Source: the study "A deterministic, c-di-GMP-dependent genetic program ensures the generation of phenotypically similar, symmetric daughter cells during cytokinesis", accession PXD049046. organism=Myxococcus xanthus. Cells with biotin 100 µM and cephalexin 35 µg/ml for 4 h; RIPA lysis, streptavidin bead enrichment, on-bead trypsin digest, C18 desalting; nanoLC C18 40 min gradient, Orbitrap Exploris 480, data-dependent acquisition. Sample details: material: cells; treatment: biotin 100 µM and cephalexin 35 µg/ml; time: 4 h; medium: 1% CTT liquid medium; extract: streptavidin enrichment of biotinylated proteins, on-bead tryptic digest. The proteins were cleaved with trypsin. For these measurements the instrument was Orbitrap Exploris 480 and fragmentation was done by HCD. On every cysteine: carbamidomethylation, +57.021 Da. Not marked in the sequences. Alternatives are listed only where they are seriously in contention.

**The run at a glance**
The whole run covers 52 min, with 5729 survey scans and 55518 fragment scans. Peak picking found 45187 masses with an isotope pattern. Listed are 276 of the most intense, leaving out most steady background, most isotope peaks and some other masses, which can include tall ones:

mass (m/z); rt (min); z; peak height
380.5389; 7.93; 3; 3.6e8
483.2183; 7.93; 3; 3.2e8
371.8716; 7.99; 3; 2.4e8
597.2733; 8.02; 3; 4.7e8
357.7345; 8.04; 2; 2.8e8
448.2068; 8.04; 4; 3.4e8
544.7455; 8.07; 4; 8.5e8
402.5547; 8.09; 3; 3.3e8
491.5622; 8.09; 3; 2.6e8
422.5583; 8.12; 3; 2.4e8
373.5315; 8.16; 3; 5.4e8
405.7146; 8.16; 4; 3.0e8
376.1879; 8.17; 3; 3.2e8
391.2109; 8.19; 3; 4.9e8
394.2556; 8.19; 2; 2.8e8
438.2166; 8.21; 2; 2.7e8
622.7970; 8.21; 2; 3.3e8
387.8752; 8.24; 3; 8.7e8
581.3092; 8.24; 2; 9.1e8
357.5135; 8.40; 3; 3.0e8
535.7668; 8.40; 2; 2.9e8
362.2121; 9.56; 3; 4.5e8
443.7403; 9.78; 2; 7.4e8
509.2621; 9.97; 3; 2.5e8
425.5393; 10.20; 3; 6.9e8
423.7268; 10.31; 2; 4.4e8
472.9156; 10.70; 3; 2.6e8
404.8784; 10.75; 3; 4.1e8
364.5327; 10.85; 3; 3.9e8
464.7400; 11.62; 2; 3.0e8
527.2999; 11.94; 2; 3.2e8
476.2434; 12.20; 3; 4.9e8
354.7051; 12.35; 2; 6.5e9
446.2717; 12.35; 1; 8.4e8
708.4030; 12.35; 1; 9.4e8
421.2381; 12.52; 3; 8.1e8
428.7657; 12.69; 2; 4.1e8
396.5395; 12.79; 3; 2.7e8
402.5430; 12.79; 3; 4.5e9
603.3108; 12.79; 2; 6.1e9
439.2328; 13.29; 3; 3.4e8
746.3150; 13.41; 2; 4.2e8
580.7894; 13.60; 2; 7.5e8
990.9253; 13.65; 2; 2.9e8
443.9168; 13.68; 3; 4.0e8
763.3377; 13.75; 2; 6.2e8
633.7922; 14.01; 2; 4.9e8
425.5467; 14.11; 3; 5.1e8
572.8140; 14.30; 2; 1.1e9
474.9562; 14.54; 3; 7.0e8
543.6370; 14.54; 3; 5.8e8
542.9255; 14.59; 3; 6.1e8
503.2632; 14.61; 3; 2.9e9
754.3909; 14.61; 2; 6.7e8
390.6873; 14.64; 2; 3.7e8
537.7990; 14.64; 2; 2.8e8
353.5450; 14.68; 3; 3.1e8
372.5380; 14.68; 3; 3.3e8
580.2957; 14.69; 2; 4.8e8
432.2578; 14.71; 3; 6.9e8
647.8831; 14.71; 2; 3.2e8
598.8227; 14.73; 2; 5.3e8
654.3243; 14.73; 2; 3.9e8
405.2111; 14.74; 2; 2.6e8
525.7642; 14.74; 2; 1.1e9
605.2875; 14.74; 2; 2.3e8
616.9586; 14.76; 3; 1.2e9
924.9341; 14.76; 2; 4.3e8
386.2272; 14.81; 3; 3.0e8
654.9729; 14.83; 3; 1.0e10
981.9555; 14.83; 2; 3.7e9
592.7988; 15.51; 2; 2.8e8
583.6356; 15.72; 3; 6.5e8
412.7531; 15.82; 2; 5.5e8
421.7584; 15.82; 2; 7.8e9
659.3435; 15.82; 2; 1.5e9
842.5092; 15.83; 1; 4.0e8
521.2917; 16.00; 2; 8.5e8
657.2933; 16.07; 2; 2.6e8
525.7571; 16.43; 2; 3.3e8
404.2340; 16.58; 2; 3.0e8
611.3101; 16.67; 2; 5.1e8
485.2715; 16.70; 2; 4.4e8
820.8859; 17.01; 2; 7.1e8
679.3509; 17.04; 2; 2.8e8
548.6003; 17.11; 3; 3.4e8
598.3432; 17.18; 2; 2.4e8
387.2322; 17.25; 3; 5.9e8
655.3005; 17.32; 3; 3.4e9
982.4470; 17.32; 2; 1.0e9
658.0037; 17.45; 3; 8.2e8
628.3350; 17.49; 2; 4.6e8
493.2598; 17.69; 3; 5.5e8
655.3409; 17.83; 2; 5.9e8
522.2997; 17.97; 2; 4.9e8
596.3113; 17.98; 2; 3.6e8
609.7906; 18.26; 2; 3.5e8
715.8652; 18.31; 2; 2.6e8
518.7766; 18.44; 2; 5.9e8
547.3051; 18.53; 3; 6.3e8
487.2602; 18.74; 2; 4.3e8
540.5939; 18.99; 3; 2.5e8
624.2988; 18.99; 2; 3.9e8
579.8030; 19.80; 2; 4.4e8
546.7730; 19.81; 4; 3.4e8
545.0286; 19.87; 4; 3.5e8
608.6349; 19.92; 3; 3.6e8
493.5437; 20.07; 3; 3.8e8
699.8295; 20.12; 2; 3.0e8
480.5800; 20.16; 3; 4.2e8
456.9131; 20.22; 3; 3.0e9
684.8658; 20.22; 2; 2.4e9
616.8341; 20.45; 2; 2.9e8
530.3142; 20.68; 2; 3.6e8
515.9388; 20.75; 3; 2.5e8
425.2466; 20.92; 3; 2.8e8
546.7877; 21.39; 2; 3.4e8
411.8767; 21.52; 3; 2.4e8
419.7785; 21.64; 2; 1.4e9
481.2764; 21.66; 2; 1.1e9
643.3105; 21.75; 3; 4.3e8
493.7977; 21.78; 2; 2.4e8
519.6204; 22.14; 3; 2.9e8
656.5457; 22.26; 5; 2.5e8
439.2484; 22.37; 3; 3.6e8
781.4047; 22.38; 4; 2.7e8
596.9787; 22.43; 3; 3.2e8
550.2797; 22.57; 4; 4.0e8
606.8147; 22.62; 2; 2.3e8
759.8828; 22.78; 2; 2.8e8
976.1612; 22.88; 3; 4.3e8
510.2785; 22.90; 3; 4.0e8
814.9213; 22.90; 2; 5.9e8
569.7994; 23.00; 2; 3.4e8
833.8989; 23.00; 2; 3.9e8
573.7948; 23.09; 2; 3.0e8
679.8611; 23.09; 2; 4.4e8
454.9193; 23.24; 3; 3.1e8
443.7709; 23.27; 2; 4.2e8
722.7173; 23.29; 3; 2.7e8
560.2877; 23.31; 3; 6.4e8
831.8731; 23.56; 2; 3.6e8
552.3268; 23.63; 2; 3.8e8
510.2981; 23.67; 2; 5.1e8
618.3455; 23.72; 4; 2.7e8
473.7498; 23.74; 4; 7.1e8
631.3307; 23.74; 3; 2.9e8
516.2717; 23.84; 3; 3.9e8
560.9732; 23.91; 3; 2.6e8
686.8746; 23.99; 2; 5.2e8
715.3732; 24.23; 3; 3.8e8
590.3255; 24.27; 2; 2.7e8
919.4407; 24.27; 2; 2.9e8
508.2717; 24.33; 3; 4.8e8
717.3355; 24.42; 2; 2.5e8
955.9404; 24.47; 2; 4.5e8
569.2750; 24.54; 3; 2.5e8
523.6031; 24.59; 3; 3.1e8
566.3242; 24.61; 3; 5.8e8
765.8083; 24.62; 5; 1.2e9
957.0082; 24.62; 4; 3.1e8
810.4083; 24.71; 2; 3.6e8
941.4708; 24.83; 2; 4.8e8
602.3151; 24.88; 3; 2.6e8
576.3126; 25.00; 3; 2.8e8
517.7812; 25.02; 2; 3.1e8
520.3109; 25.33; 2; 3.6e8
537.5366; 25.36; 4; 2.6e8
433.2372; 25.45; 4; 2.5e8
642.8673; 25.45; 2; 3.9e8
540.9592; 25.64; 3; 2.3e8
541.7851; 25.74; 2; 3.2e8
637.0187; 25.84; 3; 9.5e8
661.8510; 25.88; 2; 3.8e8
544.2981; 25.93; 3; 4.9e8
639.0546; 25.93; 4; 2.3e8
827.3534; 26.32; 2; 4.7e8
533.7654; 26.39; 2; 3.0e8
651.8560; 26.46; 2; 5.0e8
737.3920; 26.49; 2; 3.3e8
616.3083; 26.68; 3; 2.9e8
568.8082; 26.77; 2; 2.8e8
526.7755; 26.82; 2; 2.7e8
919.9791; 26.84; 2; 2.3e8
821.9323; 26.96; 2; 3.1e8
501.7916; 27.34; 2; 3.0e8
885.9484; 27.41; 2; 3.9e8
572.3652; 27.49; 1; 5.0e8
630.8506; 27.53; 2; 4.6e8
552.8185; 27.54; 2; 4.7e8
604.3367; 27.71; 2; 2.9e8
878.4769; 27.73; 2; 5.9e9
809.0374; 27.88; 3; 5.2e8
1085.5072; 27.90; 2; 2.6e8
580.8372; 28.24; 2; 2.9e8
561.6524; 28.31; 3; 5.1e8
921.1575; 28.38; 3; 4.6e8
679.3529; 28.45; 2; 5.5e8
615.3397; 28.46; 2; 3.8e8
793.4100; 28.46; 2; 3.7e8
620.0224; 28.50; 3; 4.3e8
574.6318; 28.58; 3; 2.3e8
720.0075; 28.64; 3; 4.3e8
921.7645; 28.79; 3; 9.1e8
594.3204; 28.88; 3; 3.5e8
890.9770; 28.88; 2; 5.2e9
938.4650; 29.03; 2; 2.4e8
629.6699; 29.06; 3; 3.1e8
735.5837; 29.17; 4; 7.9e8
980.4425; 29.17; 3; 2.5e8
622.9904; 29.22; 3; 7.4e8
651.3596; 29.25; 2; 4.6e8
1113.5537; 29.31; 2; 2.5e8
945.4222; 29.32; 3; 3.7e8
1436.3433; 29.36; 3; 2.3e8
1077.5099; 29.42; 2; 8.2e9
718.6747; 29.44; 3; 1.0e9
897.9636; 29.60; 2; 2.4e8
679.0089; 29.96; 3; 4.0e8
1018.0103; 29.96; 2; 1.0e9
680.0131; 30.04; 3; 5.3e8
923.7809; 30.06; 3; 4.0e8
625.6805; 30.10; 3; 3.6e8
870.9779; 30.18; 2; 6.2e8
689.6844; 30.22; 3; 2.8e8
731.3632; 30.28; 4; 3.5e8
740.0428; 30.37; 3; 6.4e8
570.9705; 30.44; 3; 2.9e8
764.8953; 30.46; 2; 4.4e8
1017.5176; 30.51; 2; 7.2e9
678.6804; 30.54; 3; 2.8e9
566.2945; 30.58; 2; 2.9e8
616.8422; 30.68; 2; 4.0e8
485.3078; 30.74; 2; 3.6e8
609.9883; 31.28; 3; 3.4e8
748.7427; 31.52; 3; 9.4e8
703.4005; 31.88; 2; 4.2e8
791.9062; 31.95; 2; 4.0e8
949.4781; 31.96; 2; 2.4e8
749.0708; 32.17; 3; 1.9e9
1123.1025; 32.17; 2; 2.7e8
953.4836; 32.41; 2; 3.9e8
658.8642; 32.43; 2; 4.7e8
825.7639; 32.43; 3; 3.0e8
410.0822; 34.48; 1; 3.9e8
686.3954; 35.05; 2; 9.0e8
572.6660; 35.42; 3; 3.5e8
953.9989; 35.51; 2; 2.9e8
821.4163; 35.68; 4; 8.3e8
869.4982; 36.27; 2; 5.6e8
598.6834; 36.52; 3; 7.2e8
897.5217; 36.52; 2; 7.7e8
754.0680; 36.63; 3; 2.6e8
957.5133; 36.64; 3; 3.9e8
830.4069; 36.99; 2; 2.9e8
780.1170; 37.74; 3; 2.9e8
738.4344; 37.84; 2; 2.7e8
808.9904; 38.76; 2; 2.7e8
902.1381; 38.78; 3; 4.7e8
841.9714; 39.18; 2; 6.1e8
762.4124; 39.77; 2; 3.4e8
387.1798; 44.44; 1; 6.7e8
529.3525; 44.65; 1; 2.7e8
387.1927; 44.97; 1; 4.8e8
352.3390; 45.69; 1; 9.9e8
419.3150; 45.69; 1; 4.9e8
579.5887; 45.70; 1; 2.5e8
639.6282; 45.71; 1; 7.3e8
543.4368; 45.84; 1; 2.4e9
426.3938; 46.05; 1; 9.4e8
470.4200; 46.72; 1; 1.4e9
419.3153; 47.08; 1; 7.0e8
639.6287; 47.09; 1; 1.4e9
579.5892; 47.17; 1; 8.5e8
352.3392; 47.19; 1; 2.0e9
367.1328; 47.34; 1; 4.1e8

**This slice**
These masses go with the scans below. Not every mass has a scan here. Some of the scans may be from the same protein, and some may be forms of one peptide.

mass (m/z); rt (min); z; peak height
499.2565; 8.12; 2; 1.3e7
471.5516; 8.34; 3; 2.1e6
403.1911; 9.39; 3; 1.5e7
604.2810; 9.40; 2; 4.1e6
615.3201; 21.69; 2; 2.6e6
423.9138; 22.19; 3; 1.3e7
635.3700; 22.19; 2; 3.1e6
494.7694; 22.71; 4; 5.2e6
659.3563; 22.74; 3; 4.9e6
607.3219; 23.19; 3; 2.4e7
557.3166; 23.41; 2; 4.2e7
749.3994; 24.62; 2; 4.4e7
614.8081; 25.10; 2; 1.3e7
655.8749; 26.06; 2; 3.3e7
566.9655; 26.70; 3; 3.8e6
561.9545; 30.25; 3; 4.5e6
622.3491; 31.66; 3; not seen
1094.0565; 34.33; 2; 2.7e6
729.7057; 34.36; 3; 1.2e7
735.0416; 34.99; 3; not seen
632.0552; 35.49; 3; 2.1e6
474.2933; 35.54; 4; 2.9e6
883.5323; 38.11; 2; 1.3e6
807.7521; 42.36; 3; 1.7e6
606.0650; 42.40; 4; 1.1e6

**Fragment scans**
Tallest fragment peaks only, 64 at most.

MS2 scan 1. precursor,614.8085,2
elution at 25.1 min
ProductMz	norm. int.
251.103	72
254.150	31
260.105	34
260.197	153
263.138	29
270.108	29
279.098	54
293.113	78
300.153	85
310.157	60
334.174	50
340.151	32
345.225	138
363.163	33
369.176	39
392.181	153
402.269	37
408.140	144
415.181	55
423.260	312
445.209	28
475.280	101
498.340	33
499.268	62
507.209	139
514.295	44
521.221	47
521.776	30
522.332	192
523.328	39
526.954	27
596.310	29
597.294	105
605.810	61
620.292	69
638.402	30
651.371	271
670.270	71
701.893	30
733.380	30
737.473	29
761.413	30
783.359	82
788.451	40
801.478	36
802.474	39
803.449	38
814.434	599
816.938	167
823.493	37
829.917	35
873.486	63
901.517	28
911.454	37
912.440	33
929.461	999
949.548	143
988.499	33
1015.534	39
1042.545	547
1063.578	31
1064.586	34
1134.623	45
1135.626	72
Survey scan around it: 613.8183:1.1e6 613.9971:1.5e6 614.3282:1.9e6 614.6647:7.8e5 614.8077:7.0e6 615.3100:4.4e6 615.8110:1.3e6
Marked peaks: y2 +LK at 260.197; y3 +Y at 423.260; y4 +V at 522.332; y5 +E at 651.371; y6 +Y at 814.434; y7 +D at 929.461; y8 +L at 1042.545; y8 2+ at 521.776; b3 +GEL at 300.153; b4 +D at 415.181; y7-H2O at 911.454; y7-NH3 at 912.440; internal-DY-CO at 251.103; internal-VY at 263.138; internal-DY at 279.098; internal-YE at 293.113; internal-LDY at 392.181; internal-DYE at 408.140; internal-DYEV at 507.209; internal-ELDY at 521.221
Ranking:
1. GELDYEVYLK (99%)

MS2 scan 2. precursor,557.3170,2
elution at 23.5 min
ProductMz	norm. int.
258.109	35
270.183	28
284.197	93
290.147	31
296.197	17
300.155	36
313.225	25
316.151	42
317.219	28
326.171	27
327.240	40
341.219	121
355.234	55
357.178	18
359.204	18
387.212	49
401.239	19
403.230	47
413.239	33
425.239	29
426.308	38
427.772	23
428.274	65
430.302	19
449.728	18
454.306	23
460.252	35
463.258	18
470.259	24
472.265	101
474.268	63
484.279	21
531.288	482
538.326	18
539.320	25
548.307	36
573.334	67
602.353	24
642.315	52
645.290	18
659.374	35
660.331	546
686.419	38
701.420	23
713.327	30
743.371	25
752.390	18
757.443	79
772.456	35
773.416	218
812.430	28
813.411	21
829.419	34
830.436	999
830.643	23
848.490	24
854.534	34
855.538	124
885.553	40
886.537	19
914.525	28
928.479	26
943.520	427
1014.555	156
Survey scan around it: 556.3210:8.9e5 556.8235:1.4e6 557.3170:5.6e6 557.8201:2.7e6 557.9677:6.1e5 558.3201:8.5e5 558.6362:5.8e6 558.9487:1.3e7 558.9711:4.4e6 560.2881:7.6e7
Marked peaks: y2 +DR at 290.147; y3 +L at 403.230; y4 +A at 474.268; y5 +G at 531.288; y6 +E at 660.331; y7 +L at 773.416; y7 2+ at 387.212; y8 +G at 830.436; y9 +L at 943.520; y9 2+ at 472.265; y10 +A at 1014.555; b3 +VAL at 284.197; b4 +G at 341.219; b5 +L at 454.306; y6-H2O at 642.315; y8-H2O at 812.430; y8-NH3 at 813.411; y9-H2O 2+ at 463.258; a4 at 313.225; a5 at 426.308; parent-H2O 2+ at 548.307; internal-EGA at 258.109; internal-GLE at 300.155; internal-ALGL at 355.234; internal-GLEG at 357.178; internal-LGLE at 413.239
Ranking:
1. VALGLEGALDR (99%)

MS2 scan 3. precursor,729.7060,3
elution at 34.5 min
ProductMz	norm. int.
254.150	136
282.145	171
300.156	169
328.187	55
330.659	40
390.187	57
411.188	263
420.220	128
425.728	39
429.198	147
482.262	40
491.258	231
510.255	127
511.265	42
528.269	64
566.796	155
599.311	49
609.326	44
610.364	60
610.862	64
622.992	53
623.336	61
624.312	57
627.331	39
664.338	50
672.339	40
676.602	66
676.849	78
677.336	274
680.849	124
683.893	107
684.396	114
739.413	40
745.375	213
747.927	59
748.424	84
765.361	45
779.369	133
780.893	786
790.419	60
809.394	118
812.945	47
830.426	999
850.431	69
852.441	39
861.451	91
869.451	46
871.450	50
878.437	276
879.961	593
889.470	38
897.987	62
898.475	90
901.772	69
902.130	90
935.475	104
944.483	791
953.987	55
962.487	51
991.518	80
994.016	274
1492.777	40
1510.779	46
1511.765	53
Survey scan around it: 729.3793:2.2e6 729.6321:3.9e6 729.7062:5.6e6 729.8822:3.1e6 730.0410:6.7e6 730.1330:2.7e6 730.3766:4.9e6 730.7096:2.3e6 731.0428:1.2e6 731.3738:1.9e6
Marked peaks: y4 at 420.220; y5 +A at 491.258; y6 +W at 677.336; y7 +L at 790.419; y8 +A at 861.451; y10 2+ +RD at 566.796; y11 2+ +D at 624.312; y12 2+ +L at 680.849; y13 2+ +E at 745.375; y14 2+ +A at 780.893; y15 2+ +V at 830.426; y16 2+ +V at 879.961; y17 2+ +E at 944.483; y18 2+ +V at 994.016; b3 +EAV at 300.156; b4 +E at 429.198; b5 +V at 528.269; b6 +V at 627.331; b14 at 1510.779; y6-NH3 2+ at 330.659; y12-NH3 2+ at 672.339; y16-NH3 2+ at 871.450; y17-H2O 2+ at 935.475; b3-H2O at 282.145; b4-H2O at 411.188; b5-H2O at 510.255; b6-H2O at 609.326; b14-H2O at 1492.777; internal-VEV at 328.187
Ranking:
1. EAVEVVAELDRDALWAASSR (99%)

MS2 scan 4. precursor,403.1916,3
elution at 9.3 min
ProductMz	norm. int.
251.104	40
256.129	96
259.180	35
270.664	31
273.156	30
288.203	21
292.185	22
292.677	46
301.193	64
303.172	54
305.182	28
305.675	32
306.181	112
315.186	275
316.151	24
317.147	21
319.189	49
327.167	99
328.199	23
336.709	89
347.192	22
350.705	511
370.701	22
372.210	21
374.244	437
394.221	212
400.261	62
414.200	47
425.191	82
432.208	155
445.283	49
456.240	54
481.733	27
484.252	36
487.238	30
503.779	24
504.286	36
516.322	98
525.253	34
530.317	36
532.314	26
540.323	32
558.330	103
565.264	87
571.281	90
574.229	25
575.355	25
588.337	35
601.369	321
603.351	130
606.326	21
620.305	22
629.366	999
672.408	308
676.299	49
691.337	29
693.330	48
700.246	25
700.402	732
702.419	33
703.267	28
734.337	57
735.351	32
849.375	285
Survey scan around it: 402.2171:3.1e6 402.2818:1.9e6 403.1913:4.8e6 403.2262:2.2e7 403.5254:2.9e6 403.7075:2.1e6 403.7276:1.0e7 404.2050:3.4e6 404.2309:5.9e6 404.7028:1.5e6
Marked peaks: y3 +AEK at 347.192; y4 +H at 484.252; y5 +S at 571.281; y7 +DY at 849.375; y7 2+ at 425.191; y8 2+ +I at 481.733; y9 2+ +S at 525.253
Ranking:
1. SASIDYSHAEK (90%)

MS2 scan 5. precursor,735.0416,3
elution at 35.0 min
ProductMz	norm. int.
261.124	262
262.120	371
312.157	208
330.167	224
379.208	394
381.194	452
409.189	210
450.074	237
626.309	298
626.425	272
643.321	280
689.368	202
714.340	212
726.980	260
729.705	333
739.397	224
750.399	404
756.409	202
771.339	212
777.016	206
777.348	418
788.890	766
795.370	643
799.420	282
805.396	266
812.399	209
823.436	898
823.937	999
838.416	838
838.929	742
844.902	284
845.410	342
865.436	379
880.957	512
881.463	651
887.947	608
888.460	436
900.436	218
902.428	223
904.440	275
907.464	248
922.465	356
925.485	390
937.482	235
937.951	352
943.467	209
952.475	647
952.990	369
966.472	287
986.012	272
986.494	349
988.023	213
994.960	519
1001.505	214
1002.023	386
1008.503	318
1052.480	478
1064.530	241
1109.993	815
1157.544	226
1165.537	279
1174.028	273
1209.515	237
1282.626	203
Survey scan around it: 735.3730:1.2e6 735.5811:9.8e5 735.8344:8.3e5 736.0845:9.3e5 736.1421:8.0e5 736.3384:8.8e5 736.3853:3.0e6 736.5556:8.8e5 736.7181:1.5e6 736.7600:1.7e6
Marked peaks: y14 2+ at 788.890; y15 2+ +V at 838.416; y16 2+ +V at 887.947; y17 2+ +E at 952.475; y18 2+ +V at 1002.023; y17-H2O 2+ at 943.467
Ranking:
1. EAVEVVAELDRDALW[Oxidation]AASSR (30%)

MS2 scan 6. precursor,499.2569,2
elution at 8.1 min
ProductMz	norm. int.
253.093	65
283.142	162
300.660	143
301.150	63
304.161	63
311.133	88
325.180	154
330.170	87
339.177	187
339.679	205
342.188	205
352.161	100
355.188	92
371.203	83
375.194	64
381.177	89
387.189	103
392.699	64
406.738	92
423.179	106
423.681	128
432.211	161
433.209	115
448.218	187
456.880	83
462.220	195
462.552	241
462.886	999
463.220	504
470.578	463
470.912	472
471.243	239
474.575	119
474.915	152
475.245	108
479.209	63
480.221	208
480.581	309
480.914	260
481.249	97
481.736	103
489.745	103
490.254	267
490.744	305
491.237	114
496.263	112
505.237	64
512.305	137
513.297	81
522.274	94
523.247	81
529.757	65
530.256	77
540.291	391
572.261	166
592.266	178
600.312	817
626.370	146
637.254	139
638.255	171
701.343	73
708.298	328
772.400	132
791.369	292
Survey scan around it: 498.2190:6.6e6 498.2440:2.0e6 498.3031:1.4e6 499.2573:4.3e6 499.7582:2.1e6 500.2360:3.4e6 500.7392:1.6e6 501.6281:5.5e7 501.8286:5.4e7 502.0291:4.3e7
Marked peaks: no ion series assigned
Ranking: unidentified

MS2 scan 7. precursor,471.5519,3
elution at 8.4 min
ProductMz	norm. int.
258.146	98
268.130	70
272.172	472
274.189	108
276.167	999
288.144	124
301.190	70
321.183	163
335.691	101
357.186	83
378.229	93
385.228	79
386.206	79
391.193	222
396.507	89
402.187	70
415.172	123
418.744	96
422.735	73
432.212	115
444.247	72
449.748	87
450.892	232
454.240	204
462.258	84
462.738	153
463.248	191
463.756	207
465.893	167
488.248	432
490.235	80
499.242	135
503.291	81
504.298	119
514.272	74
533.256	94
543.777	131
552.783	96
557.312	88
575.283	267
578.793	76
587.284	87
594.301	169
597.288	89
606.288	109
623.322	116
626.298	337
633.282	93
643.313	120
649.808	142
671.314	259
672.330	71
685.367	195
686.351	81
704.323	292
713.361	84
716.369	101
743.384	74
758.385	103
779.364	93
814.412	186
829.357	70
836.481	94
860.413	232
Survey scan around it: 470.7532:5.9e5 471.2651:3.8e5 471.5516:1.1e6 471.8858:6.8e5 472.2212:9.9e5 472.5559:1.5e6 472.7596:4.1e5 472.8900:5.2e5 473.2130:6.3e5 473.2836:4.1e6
Marked peaks: y2 +TR at 276.167; y3 +D at 391.193; y4 +P at 488.248; y5 +S at 575.283; y5 2+ at 288.144; y6 +E at 704.323; y8 +GV at 860.413; y9 2+ +H at 499.242; y11 2+ +VD at 606.288; y12 2+ +S at 649.808; y9-H2O 2+ at 490.235; y11-H2O 2+ at 597.288
Ranking:
1. NSVDHGVESPDTR (99%)

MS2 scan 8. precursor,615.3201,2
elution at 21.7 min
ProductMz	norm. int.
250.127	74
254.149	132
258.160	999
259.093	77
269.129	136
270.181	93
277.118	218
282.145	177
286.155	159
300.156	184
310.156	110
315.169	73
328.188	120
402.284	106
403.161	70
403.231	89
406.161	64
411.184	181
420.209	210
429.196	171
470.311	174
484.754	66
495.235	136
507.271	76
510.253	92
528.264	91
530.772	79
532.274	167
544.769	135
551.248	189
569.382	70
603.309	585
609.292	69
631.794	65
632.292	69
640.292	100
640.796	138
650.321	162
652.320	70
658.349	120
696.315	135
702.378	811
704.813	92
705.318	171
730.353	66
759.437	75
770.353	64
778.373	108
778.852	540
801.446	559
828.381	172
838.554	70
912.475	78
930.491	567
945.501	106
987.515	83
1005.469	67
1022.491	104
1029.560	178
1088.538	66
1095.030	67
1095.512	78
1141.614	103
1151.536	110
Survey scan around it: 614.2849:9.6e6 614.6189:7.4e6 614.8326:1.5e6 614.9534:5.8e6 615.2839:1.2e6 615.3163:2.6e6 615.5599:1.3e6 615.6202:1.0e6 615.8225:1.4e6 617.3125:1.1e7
Relative to scan 3, the neutral mass is about 957.47 Da lighter. Shared peaks include scan 3's b3, b4 and b5.
Marked peaks: y3 +LDR at 403.231; y4 +E at 532.274; y5 +A at 603.309; y6 +V at 702.378; y7 +V at 801.446; y8 +E at 930.491; y9 +V at 1029.560; b3 +EAV at 300.156; b4 +E at 429.196; b5 +V at 528.264; y8-H2O at 912.475; b3-H2O at 282.145; b4-H2O at 411.184; b5-H2O at 510.253; internal-VVA at 270.181; internal-VEV at 328.188
Ranking:
1. EAVEVVAELDR (99%)

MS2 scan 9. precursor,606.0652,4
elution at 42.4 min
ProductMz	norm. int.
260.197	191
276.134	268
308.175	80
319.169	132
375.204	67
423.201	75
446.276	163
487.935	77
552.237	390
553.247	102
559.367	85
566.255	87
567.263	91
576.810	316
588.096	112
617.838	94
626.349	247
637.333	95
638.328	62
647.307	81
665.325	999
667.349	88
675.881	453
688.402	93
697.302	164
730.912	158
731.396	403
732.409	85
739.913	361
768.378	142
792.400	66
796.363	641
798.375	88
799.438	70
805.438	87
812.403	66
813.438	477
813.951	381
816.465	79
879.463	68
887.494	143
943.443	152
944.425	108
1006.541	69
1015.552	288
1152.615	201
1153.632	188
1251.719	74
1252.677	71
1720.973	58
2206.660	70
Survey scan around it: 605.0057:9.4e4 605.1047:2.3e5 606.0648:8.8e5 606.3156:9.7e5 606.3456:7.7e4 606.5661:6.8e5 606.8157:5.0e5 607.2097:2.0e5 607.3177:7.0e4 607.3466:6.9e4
Marked peaks: y2 +LK at 260.197; y3 +W at 446.276; y4 +L at 559.367; y5 +E at 688.402; y6 +Q at 816.465; y7 +A at 887.494; y8 +Q at 1015.552; y9 +H at 1152.615; y9 2+ at 576.810; y10 2+ +V at 626.349; y11 2+ +V at 675.881; y12 2+ +Q at 739.913; y13 2+ +F at 813.438; b3 +VAH at 308.175; b4 +D at 423.201; b5 +E at 552.237; b6 +L at 665.325; b7 +M at 796.363; b8 +F at 943.443; y6-NH3 at 799.438; y10-NH3 2+ at 617.838; y12-H2O 2+ at 730.912; y12-NH3 2+ at 731.396; b6-H2O at 647.307; a6 at 637.333; internal-FQ at 276.134; internal-FQV at 375.204
Ranking:
1. VAHDELMFQVVHQAQELWLK (99%)

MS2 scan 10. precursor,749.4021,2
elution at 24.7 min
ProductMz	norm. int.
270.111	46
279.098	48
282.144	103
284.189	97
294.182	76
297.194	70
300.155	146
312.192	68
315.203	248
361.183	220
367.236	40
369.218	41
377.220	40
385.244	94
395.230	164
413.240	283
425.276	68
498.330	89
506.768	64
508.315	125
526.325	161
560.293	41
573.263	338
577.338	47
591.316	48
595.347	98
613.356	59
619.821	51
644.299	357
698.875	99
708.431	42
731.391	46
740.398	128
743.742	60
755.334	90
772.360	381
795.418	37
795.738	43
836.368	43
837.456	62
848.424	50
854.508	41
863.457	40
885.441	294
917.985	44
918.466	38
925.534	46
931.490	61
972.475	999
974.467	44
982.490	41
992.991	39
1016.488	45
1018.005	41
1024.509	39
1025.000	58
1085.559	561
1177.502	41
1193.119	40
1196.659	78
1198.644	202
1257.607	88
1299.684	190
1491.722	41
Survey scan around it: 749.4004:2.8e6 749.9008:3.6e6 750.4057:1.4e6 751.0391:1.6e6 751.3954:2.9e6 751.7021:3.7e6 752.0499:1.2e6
Marked peaks: y3 +GER at 361.183; y5 +PD at 573.263; y6 +A at 644.299; y7 +Q at 772.360; y8 +L at 885.441; y9 +S at 972.475; y10 +L at 1085.559; y11 +L at 1198.644; y12 +T at 1299.684; y13 2+ +P at 698.875; b3 +TPT at 300.155; b4 +L at 413.240; b5 +L at 526.325; b6 +S at 613.356; b9 +LQA at 925.534; y7-NH3 at 755.334; y11-NH3 2+ at 591.316; b3-H2O at 282.144; b4-H2O at 395.230; b5-H2O at 508.315; b6-H2O at 595.347; b7-H2O at 708.431; a4 at 385.244; a5 at 498.330; parent-H2O 2+ at 740.398; internal-PDG at 270.111; internal-PTL-H2O at 294.182; internal-PTL at 312.192; internal-PTLL at 425.276
Ranking:
1. TPTLLSLQAPDGER (99%)

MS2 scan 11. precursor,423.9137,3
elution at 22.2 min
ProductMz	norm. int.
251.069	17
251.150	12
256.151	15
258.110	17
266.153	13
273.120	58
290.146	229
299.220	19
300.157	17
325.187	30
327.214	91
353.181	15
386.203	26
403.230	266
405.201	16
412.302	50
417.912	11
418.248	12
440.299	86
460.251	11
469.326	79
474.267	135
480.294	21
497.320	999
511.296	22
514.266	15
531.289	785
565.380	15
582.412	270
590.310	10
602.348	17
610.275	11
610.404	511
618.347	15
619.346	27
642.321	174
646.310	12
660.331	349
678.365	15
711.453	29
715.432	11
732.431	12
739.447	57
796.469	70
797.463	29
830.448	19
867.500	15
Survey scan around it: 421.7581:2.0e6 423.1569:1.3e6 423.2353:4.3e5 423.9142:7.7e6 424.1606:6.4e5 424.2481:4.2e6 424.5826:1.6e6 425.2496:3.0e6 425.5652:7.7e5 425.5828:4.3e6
Against scan 2, the neutral mass is about 156.10 Da heavier. Recurring here: scan 2's y2, y3, y4, y5 and y6. Shifted by that mass: that scan's b3 to 440.299 (b4 here), b4 to 497.320 (b5 here), b5 to 610.404 (b6 here).
Marked peaks: y2 +DR at 290.146; y3 +L at 403.230; y4 +A at 474.267; y5 +G at 531.289; y6 +E at 660.331; b3 +RVA at 327.214; b4 +L at 440.299; b5 +G at 497.320; b6 +L at 610.404; b7 +E at 739.447; b8 +G at 796.469; b9 +A at 867.500; y2-NH3 at 273.120; y3-NH3 at 386.203; y5-NH3 at 514.266; y6-H2O at 642.321; b5-NH3 at 480.294; a3 at 299.220; a4 at 412.302; a5 at 469.326; a6 at 582.412; a7 at 711.453; parent-H2O 3+ at 417.912; internal-EGA at 258.110; internal-GLE at 300.157; parent-H2O 3+ isotope at 418.248
Ranking:
1. RVALGLEGALDR (99%)

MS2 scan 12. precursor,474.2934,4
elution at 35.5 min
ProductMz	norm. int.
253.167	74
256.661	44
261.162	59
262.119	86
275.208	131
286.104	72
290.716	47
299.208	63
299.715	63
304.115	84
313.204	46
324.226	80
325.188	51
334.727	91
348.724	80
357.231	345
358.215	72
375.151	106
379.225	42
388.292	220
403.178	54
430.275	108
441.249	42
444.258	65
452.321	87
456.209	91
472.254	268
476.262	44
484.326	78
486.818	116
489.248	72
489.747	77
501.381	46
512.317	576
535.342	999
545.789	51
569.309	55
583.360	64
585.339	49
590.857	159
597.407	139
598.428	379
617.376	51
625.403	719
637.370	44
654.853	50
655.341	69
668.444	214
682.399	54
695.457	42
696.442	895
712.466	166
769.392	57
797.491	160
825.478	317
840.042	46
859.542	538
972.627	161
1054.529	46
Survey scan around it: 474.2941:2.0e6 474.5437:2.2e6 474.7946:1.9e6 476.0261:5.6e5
Marked peaks: y2 +KK at 275.208; y3 +L at 388.292; y4 +L at 501.381; y5 +P at 598.428; y5 2+ at 299.715; y6 +N at 712.466; y7 +F at 859.542; y7 2+ at 430.275; y8 +L at 972.627; y8 2+ at 486.818; y9 2+ +P at 535.342; y9 3+ at 357.231; b4 at 512.317; b4 2+ at 256.661; b5 +L at 625.403; b5 2+ at 313.204; b6 +A at 696.442; b6 2+ at 348.724; b7 +E at 825.478; b15 3+ at 583.360; y6-NH3 at 695.457; y10-H2O 2+ at 590.857; b2-NH3 at 253.167; a4 at 484.326; a5 at 597.407; a6 at 668.444; a7 at 797.491; internal-LF at 261.162; internal-FN at 262.119; internal-PLL at 324.226; internal-NPL at 325.188; internal-PLF at 358.215; internal-PLLK at 452.321; internal-PLFN at 472.254; internal-PLFNP at 569.309
Ranking:
1. LRLELAEPLFNPLLKK (99%)

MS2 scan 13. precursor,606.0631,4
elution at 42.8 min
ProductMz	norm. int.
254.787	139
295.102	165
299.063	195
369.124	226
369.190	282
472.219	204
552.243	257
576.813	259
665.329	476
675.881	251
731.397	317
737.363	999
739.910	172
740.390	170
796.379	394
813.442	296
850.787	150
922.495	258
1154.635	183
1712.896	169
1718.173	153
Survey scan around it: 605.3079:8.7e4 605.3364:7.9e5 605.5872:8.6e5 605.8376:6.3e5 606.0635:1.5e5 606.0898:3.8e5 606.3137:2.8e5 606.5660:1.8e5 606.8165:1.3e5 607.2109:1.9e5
Same precursor as scan 9 and at about the same time. The peaks in common include that scan's b5, b6, y9 2+, y11 2+, y12 2+ and y13 2+.
Marked peaks: y9 2+ at 576.813; y11 2+ +VV at 675.881; y12 2+ +Q at 739.910; y13 2+ +F at 813.442; b5 at 552.243; b6 +L at 665.329; b8 2+ +MF at 472.219; y12-NH3 2+ at 731.397
Ranking:
1. VAHDELMFQVVHQAQELWLK (90%)

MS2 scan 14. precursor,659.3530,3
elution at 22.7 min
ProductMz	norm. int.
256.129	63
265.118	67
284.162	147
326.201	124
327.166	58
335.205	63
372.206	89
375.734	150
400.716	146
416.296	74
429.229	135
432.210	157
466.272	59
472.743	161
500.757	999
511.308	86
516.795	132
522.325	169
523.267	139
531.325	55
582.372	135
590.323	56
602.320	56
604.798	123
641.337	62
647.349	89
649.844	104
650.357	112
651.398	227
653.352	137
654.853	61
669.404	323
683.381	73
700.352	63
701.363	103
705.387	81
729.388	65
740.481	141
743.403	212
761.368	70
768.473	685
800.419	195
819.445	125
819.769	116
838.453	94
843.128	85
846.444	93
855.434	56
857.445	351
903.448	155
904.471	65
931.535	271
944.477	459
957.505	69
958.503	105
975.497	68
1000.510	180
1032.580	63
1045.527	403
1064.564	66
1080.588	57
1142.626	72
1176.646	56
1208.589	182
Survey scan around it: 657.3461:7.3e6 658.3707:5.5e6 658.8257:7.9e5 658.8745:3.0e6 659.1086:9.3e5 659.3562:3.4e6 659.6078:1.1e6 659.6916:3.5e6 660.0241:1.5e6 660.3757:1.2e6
Marked peaks: y3 +LKR at 416.296; y4 +D at 531.325; y6 +PD at 743.403; y6 2+ at 372.206; y7 +G at 800.419; y7 2+ at 400.716; y8 +G at 857.445; y8 2+ at 429.229; y9 +S at 944.477; y9 2+ at 472.743; y10 +T at 1045.527; y10 2+ at 523.267; y11 +Y at 1208.589; y11 2+ at 604.798; b6 at 582.372; b7 +S at 669.404; b7 2+ at 335.205; b8 +V at 768.473; b9 +Y at 931.535; b9 2+ at 466.272; b10 +T at 1032.580; b10 2+ at 516.795; b12 +SG at 1176.646; b7-H2O at 651.398; b7-H2O 2+ at 326.201; b8-H2O 2+ at 375.734; a8 at 740.481; parent-H2O 3+ at 653.352; internal-YT at 265.118
Ranking:
1. RGLALASVYTSGGPDDLKR (90%)

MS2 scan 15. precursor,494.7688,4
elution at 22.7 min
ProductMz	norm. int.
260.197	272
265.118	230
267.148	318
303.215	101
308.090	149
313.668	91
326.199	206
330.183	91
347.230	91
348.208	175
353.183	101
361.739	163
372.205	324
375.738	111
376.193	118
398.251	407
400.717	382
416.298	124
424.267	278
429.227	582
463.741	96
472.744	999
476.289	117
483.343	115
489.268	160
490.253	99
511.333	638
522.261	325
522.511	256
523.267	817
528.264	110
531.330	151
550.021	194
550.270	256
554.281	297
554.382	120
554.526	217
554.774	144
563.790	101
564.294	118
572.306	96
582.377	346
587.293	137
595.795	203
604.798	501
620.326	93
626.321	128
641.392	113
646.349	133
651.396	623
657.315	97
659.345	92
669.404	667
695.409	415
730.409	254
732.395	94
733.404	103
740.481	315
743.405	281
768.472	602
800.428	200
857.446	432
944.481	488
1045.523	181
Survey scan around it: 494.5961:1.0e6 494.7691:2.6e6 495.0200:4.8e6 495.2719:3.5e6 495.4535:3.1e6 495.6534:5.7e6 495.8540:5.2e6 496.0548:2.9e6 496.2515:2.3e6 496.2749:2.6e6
Same neutral mass as scan 14, in a different charge state and at about the same time. The peaks in common include scan 14's y7 2+, y8, y8 2+, y9, y9 2+, y10, y10 2+ and y11 2+.
Marked peaks: y2 +KR at 303.215; y3 +L at 416.298; y4 +D at 531.330; y5 +D at 646.349; y6 +P at 743.405; y6 2+ at 372.205; y7 +G at 800.428; y7 2+ at 400.717; y8 +G at 857.446; y8 2+ at 429.227; y9 +S at 944.481; y9 2+ at 472.744; y10 +T at 1045.523; y10 2+ at 523.267; y11 2+ +Y at 604.798; b4 at 398.251; b5 +L at 511.333; b6 +A at 582.377; b7 +S at 669.404; b8 +V at 768.472; y9-H2O 2+ at 463.741; y11-H2O 2+ at 595.795; b7-H2O at 651.396; b7-H2O 2+ at 326.199; b8-H2O 2+ at 375.738; a5 at 483.343; a8 at 740.481; internal-YT at 265.118
Ranking:
1. RGLALASVYTSGGPDDLKR (99%)

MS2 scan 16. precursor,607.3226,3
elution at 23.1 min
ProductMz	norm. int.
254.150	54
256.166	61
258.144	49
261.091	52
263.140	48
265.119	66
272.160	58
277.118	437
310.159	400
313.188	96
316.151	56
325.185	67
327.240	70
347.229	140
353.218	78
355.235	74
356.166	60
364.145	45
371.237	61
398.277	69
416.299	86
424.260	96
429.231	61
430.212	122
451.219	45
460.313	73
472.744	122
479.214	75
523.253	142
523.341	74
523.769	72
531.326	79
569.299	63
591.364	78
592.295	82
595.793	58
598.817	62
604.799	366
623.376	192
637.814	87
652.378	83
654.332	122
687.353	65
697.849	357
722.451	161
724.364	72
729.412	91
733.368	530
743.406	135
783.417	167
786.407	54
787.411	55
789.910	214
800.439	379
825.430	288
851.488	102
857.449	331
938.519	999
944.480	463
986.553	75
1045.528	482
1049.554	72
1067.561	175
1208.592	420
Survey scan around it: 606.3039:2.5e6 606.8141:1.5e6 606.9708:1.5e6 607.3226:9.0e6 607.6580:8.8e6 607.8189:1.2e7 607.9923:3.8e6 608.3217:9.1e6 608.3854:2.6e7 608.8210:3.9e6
Compared with scan 14, this peptide measures about 156.09 Da lighter. The peaks in common include that scan's y6, y8, y8 2+, y9, y9 2+, y10, y11 and y11 2+.
Marked peaks: y3 +LKR at 416.299; y4 +D at 531.326; y6 +PD at 743.406; y8 +GG at 857.449; y8 2+ at 429.231; y9 +S at 944.480; y9 2+ at 472.744; y10 +T at 1045.528; y11 +Y at 1208.592; y11 2+ at 604.799; y12 2+ +V at 654.332; y13 2+ +S at 697.849; y14 2+ +A at 733.368; y15 2+ +L at 789.910; y16 2+ +A at 825.430; b4 at 355.235; y11-H2O 2+ at 595.793; y14-H2O 2+ at 724.364; a4 at 327.240; internal-LAS-H2O at 254.150; internal-ALA at 256.166; internal-ASV at 258.144; internal-VY at 263.140; internal-YT at 265.119; internal-LAS at 272.160; internal-SVYT at 451.219
Ranking:
1. GLALASVYTSGGPDDLKR (99%)
Probable second peptide in the scan: FESEVYILSK, 2+, precursor 607.82. Ions: b2 at 277.118; y3 at 347.229; y4 at 460.313; y5 at 623.376; y7 at 851.488; y8 at 938.519; y9 at 1067.561

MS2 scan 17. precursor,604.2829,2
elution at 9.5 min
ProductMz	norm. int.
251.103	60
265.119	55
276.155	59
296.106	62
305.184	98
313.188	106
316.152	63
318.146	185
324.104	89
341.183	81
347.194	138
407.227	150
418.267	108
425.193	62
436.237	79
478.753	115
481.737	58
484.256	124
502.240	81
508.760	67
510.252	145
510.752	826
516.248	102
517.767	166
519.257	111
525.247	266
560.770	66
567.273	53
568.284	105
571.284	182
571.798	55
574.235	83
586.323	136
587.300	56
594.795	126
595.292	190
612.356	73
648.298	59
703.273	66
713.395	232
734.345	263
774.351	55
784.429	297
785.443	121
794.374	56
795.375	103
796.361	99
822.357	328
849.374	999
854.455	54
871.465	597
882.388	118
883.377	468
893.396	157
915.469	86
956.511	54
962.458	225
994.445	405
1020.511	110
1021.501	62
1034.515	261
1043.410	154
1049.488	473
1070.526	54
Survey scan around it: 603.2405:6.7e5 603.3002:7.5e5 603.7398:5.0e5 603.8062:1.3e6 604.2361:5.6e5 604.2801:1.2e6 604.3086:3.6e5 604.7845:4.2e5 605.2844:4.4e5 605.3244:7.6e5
Same neutral mass as scan 4, at another charge and at about the same time. The peaks in common include scan 4's y3, y4, y5, y7, y7 2+, y8 2+ and y9 2+.
Marked peaks: y2 +EK at 276.155; y3 +A at 347.194; y4 +H at 484.256; y5 +S at 571.284; y6 +Y at 734.345; y7 +D at 849.374; y7 2+ at 425.193; y8 +I at 962.458; y8 2+ at 481.737; y9 +S at 1049.488; y9 2+ at 525.247; y10 2+ +A at 560.770; y9-H2O 2+ at 516.248; b4-H2O at 341.183; internal-SID at 316.152
Ranking:
1. SASIDYSHAEK (99%)
Probable second peptide in the scan: VLTASSEGDTAR, 2+, precursor 603.80. Ions: y6 at 648.298; y8 at 822.357; y9 at 893.396; y10 at 994.445

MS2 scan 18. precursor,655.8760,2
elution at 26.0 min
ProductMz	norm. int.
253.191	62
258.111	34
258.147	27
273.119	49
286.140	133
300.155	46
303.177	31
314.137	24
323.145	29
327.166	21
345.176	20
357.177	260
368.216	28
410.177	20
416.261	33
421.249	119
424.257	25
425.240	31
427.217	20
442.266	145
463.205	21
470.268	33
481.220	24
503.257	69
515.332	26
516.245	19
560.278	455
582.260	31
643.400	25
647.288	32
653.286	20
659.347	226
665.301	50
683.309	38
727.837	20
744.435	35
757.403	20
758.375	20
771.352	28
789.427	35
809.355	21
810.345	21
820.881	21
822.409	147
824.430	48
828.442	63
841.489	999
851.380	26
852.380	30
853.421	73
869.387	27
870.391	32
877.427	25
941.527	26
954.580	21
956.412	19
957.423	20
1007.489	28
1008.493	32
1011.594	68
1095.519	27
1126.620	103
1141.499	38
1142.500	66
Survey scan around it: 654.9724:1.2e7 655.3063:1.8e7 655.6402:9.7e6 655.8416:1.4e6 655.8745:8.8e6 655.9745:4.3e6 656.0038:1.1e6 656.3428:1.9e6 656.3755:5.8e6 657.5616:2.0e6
Marked peaks: y3 +AGR at 303.177; y4 +L at 416.261; y5 +V at 515.332; y7 +TQ at 744.435; y8 +P at 841.489; y8 2+ at 421.249; y9 +L at 954.580; y10 +G at 1011.594; y11 +D at 1126.620; b3 +ALD at 300.155; b4 +G at 357.177; internal-LDG at 286.140; internal-PTQ at 327.166; internal-TQVL at 442.266
Ranking:
1. ALDGLPTQVLAGR (99%)
Probable second peptide in the scan: NAHSATTWSGQYVGGAEAR, 3+, precursor 654.97. Ions: b3 at 323.145; b4 at 410.177; y5 at 503.257; y6 at 560.278; b6 at 582.260; y7 at 659.347; b7 at 683.309; y8 at 822.409; b8 at 869.387; y10 at 1007.489; b11 at 1141.499

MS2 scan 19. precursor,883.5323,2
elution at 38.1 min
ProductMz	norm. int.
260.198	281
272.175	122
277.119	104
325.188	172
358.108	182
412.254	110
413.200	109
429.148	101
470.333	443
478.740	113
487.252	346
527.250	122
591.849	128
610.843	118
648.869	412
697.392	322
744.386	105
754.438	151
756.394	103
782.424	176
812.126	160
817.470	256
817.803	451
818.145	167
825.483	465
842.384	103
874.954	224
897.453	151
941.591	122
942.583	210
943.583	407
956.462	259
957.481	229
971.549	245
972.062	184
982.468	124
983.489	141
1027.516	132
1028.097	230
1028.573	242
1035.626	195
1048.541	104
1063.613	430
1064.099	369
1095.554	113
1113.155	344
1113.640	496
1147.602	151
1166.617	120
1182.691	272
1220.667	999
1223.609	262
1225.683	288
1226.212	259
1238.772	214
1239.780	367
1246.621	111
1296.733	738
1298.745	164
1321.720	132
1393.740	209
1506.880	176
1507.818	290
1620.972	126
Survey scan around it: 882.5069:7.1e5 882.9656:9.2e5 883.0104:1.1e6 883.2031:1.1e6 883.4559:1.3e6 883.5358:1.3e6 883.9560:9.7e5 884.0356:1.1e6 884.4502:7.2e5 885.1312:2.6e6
Relative to scan 12, the neutral mass is about 128.09 Da lighter. Recurring here: scan 12's b7. Shifted by that mass: scan 12's y3 to 260.198 (y2 here), y5 to 470.333 (y4 here).
Marked peaks: y2 +LK at 260.198; y4 +PL at 470.333; y8 at 941.591; b7 at 825.483; b9 +PL at 1035.626; b10 +F at 1182.691; b10 2+ at 591.849; b11 +N at 1296.733; b11 2+ at 648.869; b12 2+ +P at 697.392; b13 +L at 1506.880; internal-NPL at 325.188
Ranking:
1. LRLELAEPLFNPLLK (90%)

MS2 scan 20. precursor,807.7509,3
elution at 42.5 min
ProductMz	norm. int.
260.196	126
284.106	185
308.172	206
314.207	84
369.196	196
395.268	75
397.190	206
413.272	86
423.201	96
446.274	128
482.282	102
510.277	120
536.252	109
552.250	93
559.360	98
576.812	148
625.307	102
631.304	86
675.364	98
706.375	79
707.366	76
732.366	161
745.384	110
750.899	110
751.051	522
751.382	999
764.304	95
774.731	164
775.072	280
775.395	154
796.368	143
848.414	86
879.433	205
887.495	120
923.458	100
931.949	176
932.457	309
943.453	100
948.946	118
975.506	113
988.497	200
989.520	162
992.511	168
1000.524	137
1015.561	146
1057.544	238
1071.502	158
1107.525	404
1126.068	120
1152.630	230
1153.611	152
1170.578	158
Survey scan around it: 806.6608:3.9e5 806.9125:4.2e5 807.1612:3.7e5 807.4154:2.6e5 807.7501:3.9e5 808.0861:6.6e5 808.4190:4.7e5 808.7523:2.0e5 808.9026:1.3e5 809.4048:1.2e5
Same neutral mass as scan 9, at another charge and at about the same time. Shared peaks include scan 9's b8, y2, y3, y4, y7, y8, y9 and y9 2+.
Marked peaks: y2 +LK at 260.196; y3 +W at 446.274; y4 +L at 559.360; y7 +AQE at 887.495; y8 +Q at 1015.561; y9 +H at 1152.630; y9 2+ at 576.812; y17 2+ at 1057.544; y18 2+ +H at 1126.068; y18 3+ at 751.051; y19 3+ +A at 774.731; b3 +VAH at 308.172; b4 +D at 423.201; b5 +E at 552.250; b7 +LM at 796.368; b8 +F at 943.453; b9 +Q at 1071.502; b9 2+ at 536.252; b10 +V at 1170.578; b16 2+ at 931.949; b17 2+ +L at 988.497; y18 3+ isotope at 751.382; y19 3+ isotope at 775.072; b16 2+ isotope at 932.457
Ranking:
1. VAHDELMFQVVHQAQELWLK (99%)

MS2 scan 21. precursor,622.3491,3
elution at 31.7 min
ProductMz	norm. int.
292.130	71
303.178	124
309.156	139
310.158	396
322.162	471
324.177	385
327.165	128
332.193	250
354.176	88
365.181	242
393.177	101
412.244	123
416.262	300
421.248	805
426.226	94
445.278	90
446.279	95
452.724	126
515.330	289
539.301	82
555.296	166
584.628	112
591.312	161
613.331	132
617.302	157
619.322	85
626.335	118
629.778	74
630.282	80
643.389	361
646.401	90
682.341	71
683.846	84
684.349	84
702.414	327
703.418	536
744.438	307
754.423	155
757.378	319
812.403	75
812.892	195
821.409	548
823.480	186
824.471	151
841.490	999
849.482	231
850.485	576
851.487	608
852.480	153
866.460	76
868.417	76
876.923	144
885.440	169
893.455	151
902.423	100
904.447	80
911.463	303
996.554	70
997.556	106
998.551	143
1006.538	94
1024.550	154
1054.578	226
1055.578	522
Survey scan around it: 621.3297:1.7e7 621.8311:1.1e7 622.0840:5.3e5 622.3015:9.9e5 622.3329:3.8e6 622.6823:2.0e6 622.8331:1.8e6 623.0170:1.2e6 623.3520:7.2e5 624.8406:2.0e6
Relative to scan 18, this peptide measures about 554.29 Da heavier. The peaks in common include that scan's y3, y4, y5, y7, y8 and y8 2+. Shifted by that mass: that scan's b4 to 911.463 (b7 here).
Marked peaks: y3 +AGR at 303.178; y4 +L at 416.262; y5 +V at 515.330; y6 +Q at 643.389; y7 +T at 744.438; y8 +P at 841.490; y8 2+ at 421.248; b3 +TVK[Biotin] at 555.296; b4 +A at 626.335; b7 +LDG at 911.463; b8 +L at 1024.550; y8-H2O at 823.480; y8-H2O 2+ at 412.244; b7-H2O at 893.455; b8-H2O at 1006.538; a8 at 996.554; internal-PTQ-H2O at 309.156; internal-PTQ at 327.165; internal-K[Biotin]AL at 539.301
Ranking:
1. TVK[Biotin]ALDGLPTQVLAGR (90%)

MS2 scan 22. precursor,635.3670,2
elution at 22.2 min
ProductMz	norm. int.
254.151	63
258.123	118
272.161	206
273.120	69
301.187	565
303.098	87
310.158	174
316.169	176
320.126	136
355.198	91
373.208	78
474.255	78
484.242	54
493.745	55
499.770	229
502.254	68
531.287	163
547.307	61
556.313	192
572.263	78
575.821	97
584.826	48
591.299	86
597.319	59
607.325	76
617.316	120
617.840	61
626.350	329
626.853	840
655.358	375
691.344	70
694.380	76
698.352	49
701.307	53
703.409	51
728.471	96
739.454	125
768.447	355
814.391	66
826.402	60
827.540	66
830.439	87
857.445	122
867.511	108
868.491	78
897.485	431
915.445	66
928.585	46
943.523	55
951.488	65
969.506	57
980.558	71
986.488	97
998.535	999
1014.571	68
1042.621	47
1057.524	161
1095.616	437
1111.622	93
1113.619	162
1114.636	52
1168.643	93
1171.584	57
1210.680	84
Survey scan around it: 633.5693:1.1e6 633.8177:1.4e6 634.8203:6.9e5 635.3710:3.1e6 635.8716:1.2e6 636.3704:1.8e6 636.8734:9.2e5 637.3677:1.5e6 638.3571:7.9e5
Same neutral mass as scan 11, in a different charge state and at about the same time. Shared peaks include scan 11's b7, b9 and y5.
Marked peaks: y5 at 531.287; y8 +GLE at 830.439; y9 +L at 943.523; y10 +A at 1014.571; y11 +V at 1113.619; b7 at 739.454; b9 +GA at 867.511; b11 +LD at 1095.616; y2-NH3 at 273.120; parent-H2O 2+ at 626.350; parent-NH3 2+ at 626.853
Ranking:
1. RVALGLEGALDR (99%)

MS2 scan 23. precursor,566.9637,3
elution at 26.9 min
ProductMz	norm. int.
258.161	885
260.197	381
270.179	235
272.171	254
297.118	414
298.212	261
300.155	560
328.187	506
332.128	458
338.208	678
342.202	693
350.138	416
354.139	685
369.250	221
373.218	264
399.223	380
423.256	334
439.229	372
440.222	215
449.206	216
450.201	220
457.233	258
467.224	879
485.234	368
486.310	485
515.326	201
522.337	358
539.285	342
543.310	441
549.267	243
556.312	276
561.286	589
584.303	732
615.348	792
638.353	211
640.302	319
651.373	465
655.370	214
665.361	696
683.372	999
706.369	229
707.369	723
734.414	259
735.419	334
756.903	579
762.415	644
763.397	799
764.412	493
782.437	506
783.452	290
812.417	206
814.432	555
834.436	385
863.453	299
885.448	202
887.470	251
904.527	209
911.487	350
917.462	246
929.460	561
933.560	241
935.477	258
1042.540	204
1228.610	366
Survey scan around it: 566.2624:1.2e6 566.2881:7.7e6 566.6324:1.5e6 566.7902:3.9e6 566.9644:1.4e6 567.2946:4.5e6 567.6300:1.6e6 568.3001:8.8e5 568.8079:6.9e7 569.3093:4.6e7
Relative to scan 1, the neutral mass is about 470.27 Da heavier. Recurring here: scan 1's y2, y3, y4, y5, y6, y7 and y8. Shifted by that mass, divided by the ion's charge: that scan's b4 to 885.448 (b8 here), y8 2+ to 756.903 (y13 2+ here).
Marked peaks: y2 +LK at 260.197; y3 +Y at 423.256; y4 +V at 522.337; y5 +E at 651.373; y6 +Y at 814.432; y7 +D at 929.460; y8 +L at 1042.540; y10 +GE at 1228.610; y12 2+ +GK at 707.369; y13 2+ +V at 756.903; b8 at 885.448; b6-NH3 at 640.302; a2 at 258.161; parent-NH3 3+ at 561.286; internal-GEL at 300.155
Ranking:
1. WVGKGELDYEVYLK (99%)
Probable second peptide in the scan: RLMAAYGATFELTPR, 3+, precursor 566.30. Ions: y2 at 272.171; y3 at 373.218; b5 at 543.310; y5 at 615.348; b6 at 706.369; y6 at 762.415; b7 at 763.397; b9 at 935.477

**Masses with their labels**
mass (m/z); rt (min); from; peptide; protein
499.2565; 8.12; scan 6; no label; -
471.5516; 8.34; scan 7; NSVDHGVESPDTR; frzE
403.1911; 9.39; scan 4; SASIDYSHAEK; Tryptophan 2,3-dioxygenase (Q4VPT1)
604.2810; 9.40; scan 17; SASIDYSHAEK; Tryptophan 2,3-dioxygenase (Q4VPT1)
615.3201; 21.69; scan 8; EAVEVVAELDR; Tryptophan 2,3-dioxygenase (Q4VPT1)
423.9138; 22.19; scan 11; RVALGLEGALDR; Tryptophan 2,3-dioxygenase (Q4VPT1)
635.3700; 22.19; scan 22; RVALGLEGALDR; Tryptophan 2,3-dioxygenase (Q4VPT1)
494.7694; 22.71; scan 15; RGLALASVYTSGGPDDLKR; Tryptophan 2,3-dioxygenase (Q4VPT1)
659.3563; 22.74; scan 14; RGLALASVYTSGGPDDLKR; Tryptophan 2,3-dioxygenase (Q4VPT1)
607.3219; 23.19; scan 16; GLALASVYTSGGPDDLKR; Tryptophan 2,3-dioxygenase (Q4VPT1)
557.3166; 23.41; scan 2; VALGLEGALDR; Tryptophan 2,3-dioxygenase (Q4VPT1)
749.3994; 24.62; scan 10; TPTLLSLQAPDGER; Tryptophan 2,3-dioxygenase (Q4VPT1)
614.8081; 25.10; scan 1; GELDYEVYLK; Tryptophan 2,3-dioxygenase (Q4VPT1)
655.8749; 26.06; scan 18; ALDGLPTQVLAGR; Tryptophan 2,3-dioxygenase (Q4VPT1)
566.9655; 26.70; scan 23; WVGKGELDYEVYLK; Tryptophan 2,3-dioxygenase (Q4VPT1)
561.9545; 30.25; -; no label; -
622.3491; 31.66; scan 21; TVK[Biotin]ALDGLPTQVLAGR; Tryptophan 2,3-dioxygenase (Q4VPT1)
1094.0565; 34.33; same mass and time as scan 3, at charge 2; EAVEVVAELDRDALWAASSR; Tryptophan 2,3-dioxygenase (Q4VPT1)
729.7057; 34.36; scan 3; EAVEVVAELDRDALWAASSR; Tryptophan 2,3-dioxygenase (Q4VPT1)
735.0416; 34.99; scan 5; EAVEVVAELDRDALW[Oxidation]AASSR (only a guess); Tryptophan 2,3-dioxygenase (Q4VPT1), if the peptide is right
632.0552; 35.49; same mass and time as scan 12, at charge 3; LRLELAEPLFNPLLKK; Tryptophan 2,3-dioxygenase (Q4VPT1)
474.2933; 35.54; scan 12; LRLELAEPLFNPLLKK; Tryptophan 2,3-dioxygenase (Q4VPT1)
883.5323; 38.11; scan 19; LRLELAEPLFNPLLK; Tryptophan 2,3-dioxygenase (Q4VPT1)
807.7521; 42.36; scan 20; VAHDELMFQVVHQAQELWLK; Tryptophan 2,3-dioxygenase (Q4VPT1)
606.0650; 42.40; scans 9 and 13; VAHDELMFQVVHQAQELWLK; Tryptophan 2,3-dioxygenase (Q4VPT1)

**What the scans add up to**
- Scans 1, 2, 3, 4, 8, 9, 10, 11, 12, 13, 14, 15, 16, 17, 18, 19, 20, 21, 22 and 23: 15 peptides of Tryptophan 2,3-dioxygenase (Q4VPT1). These scans cover residues 2-76, 81-100, 149-160, 165-183 and 215-230 of its 282 residues. Scan 5 may belong here too.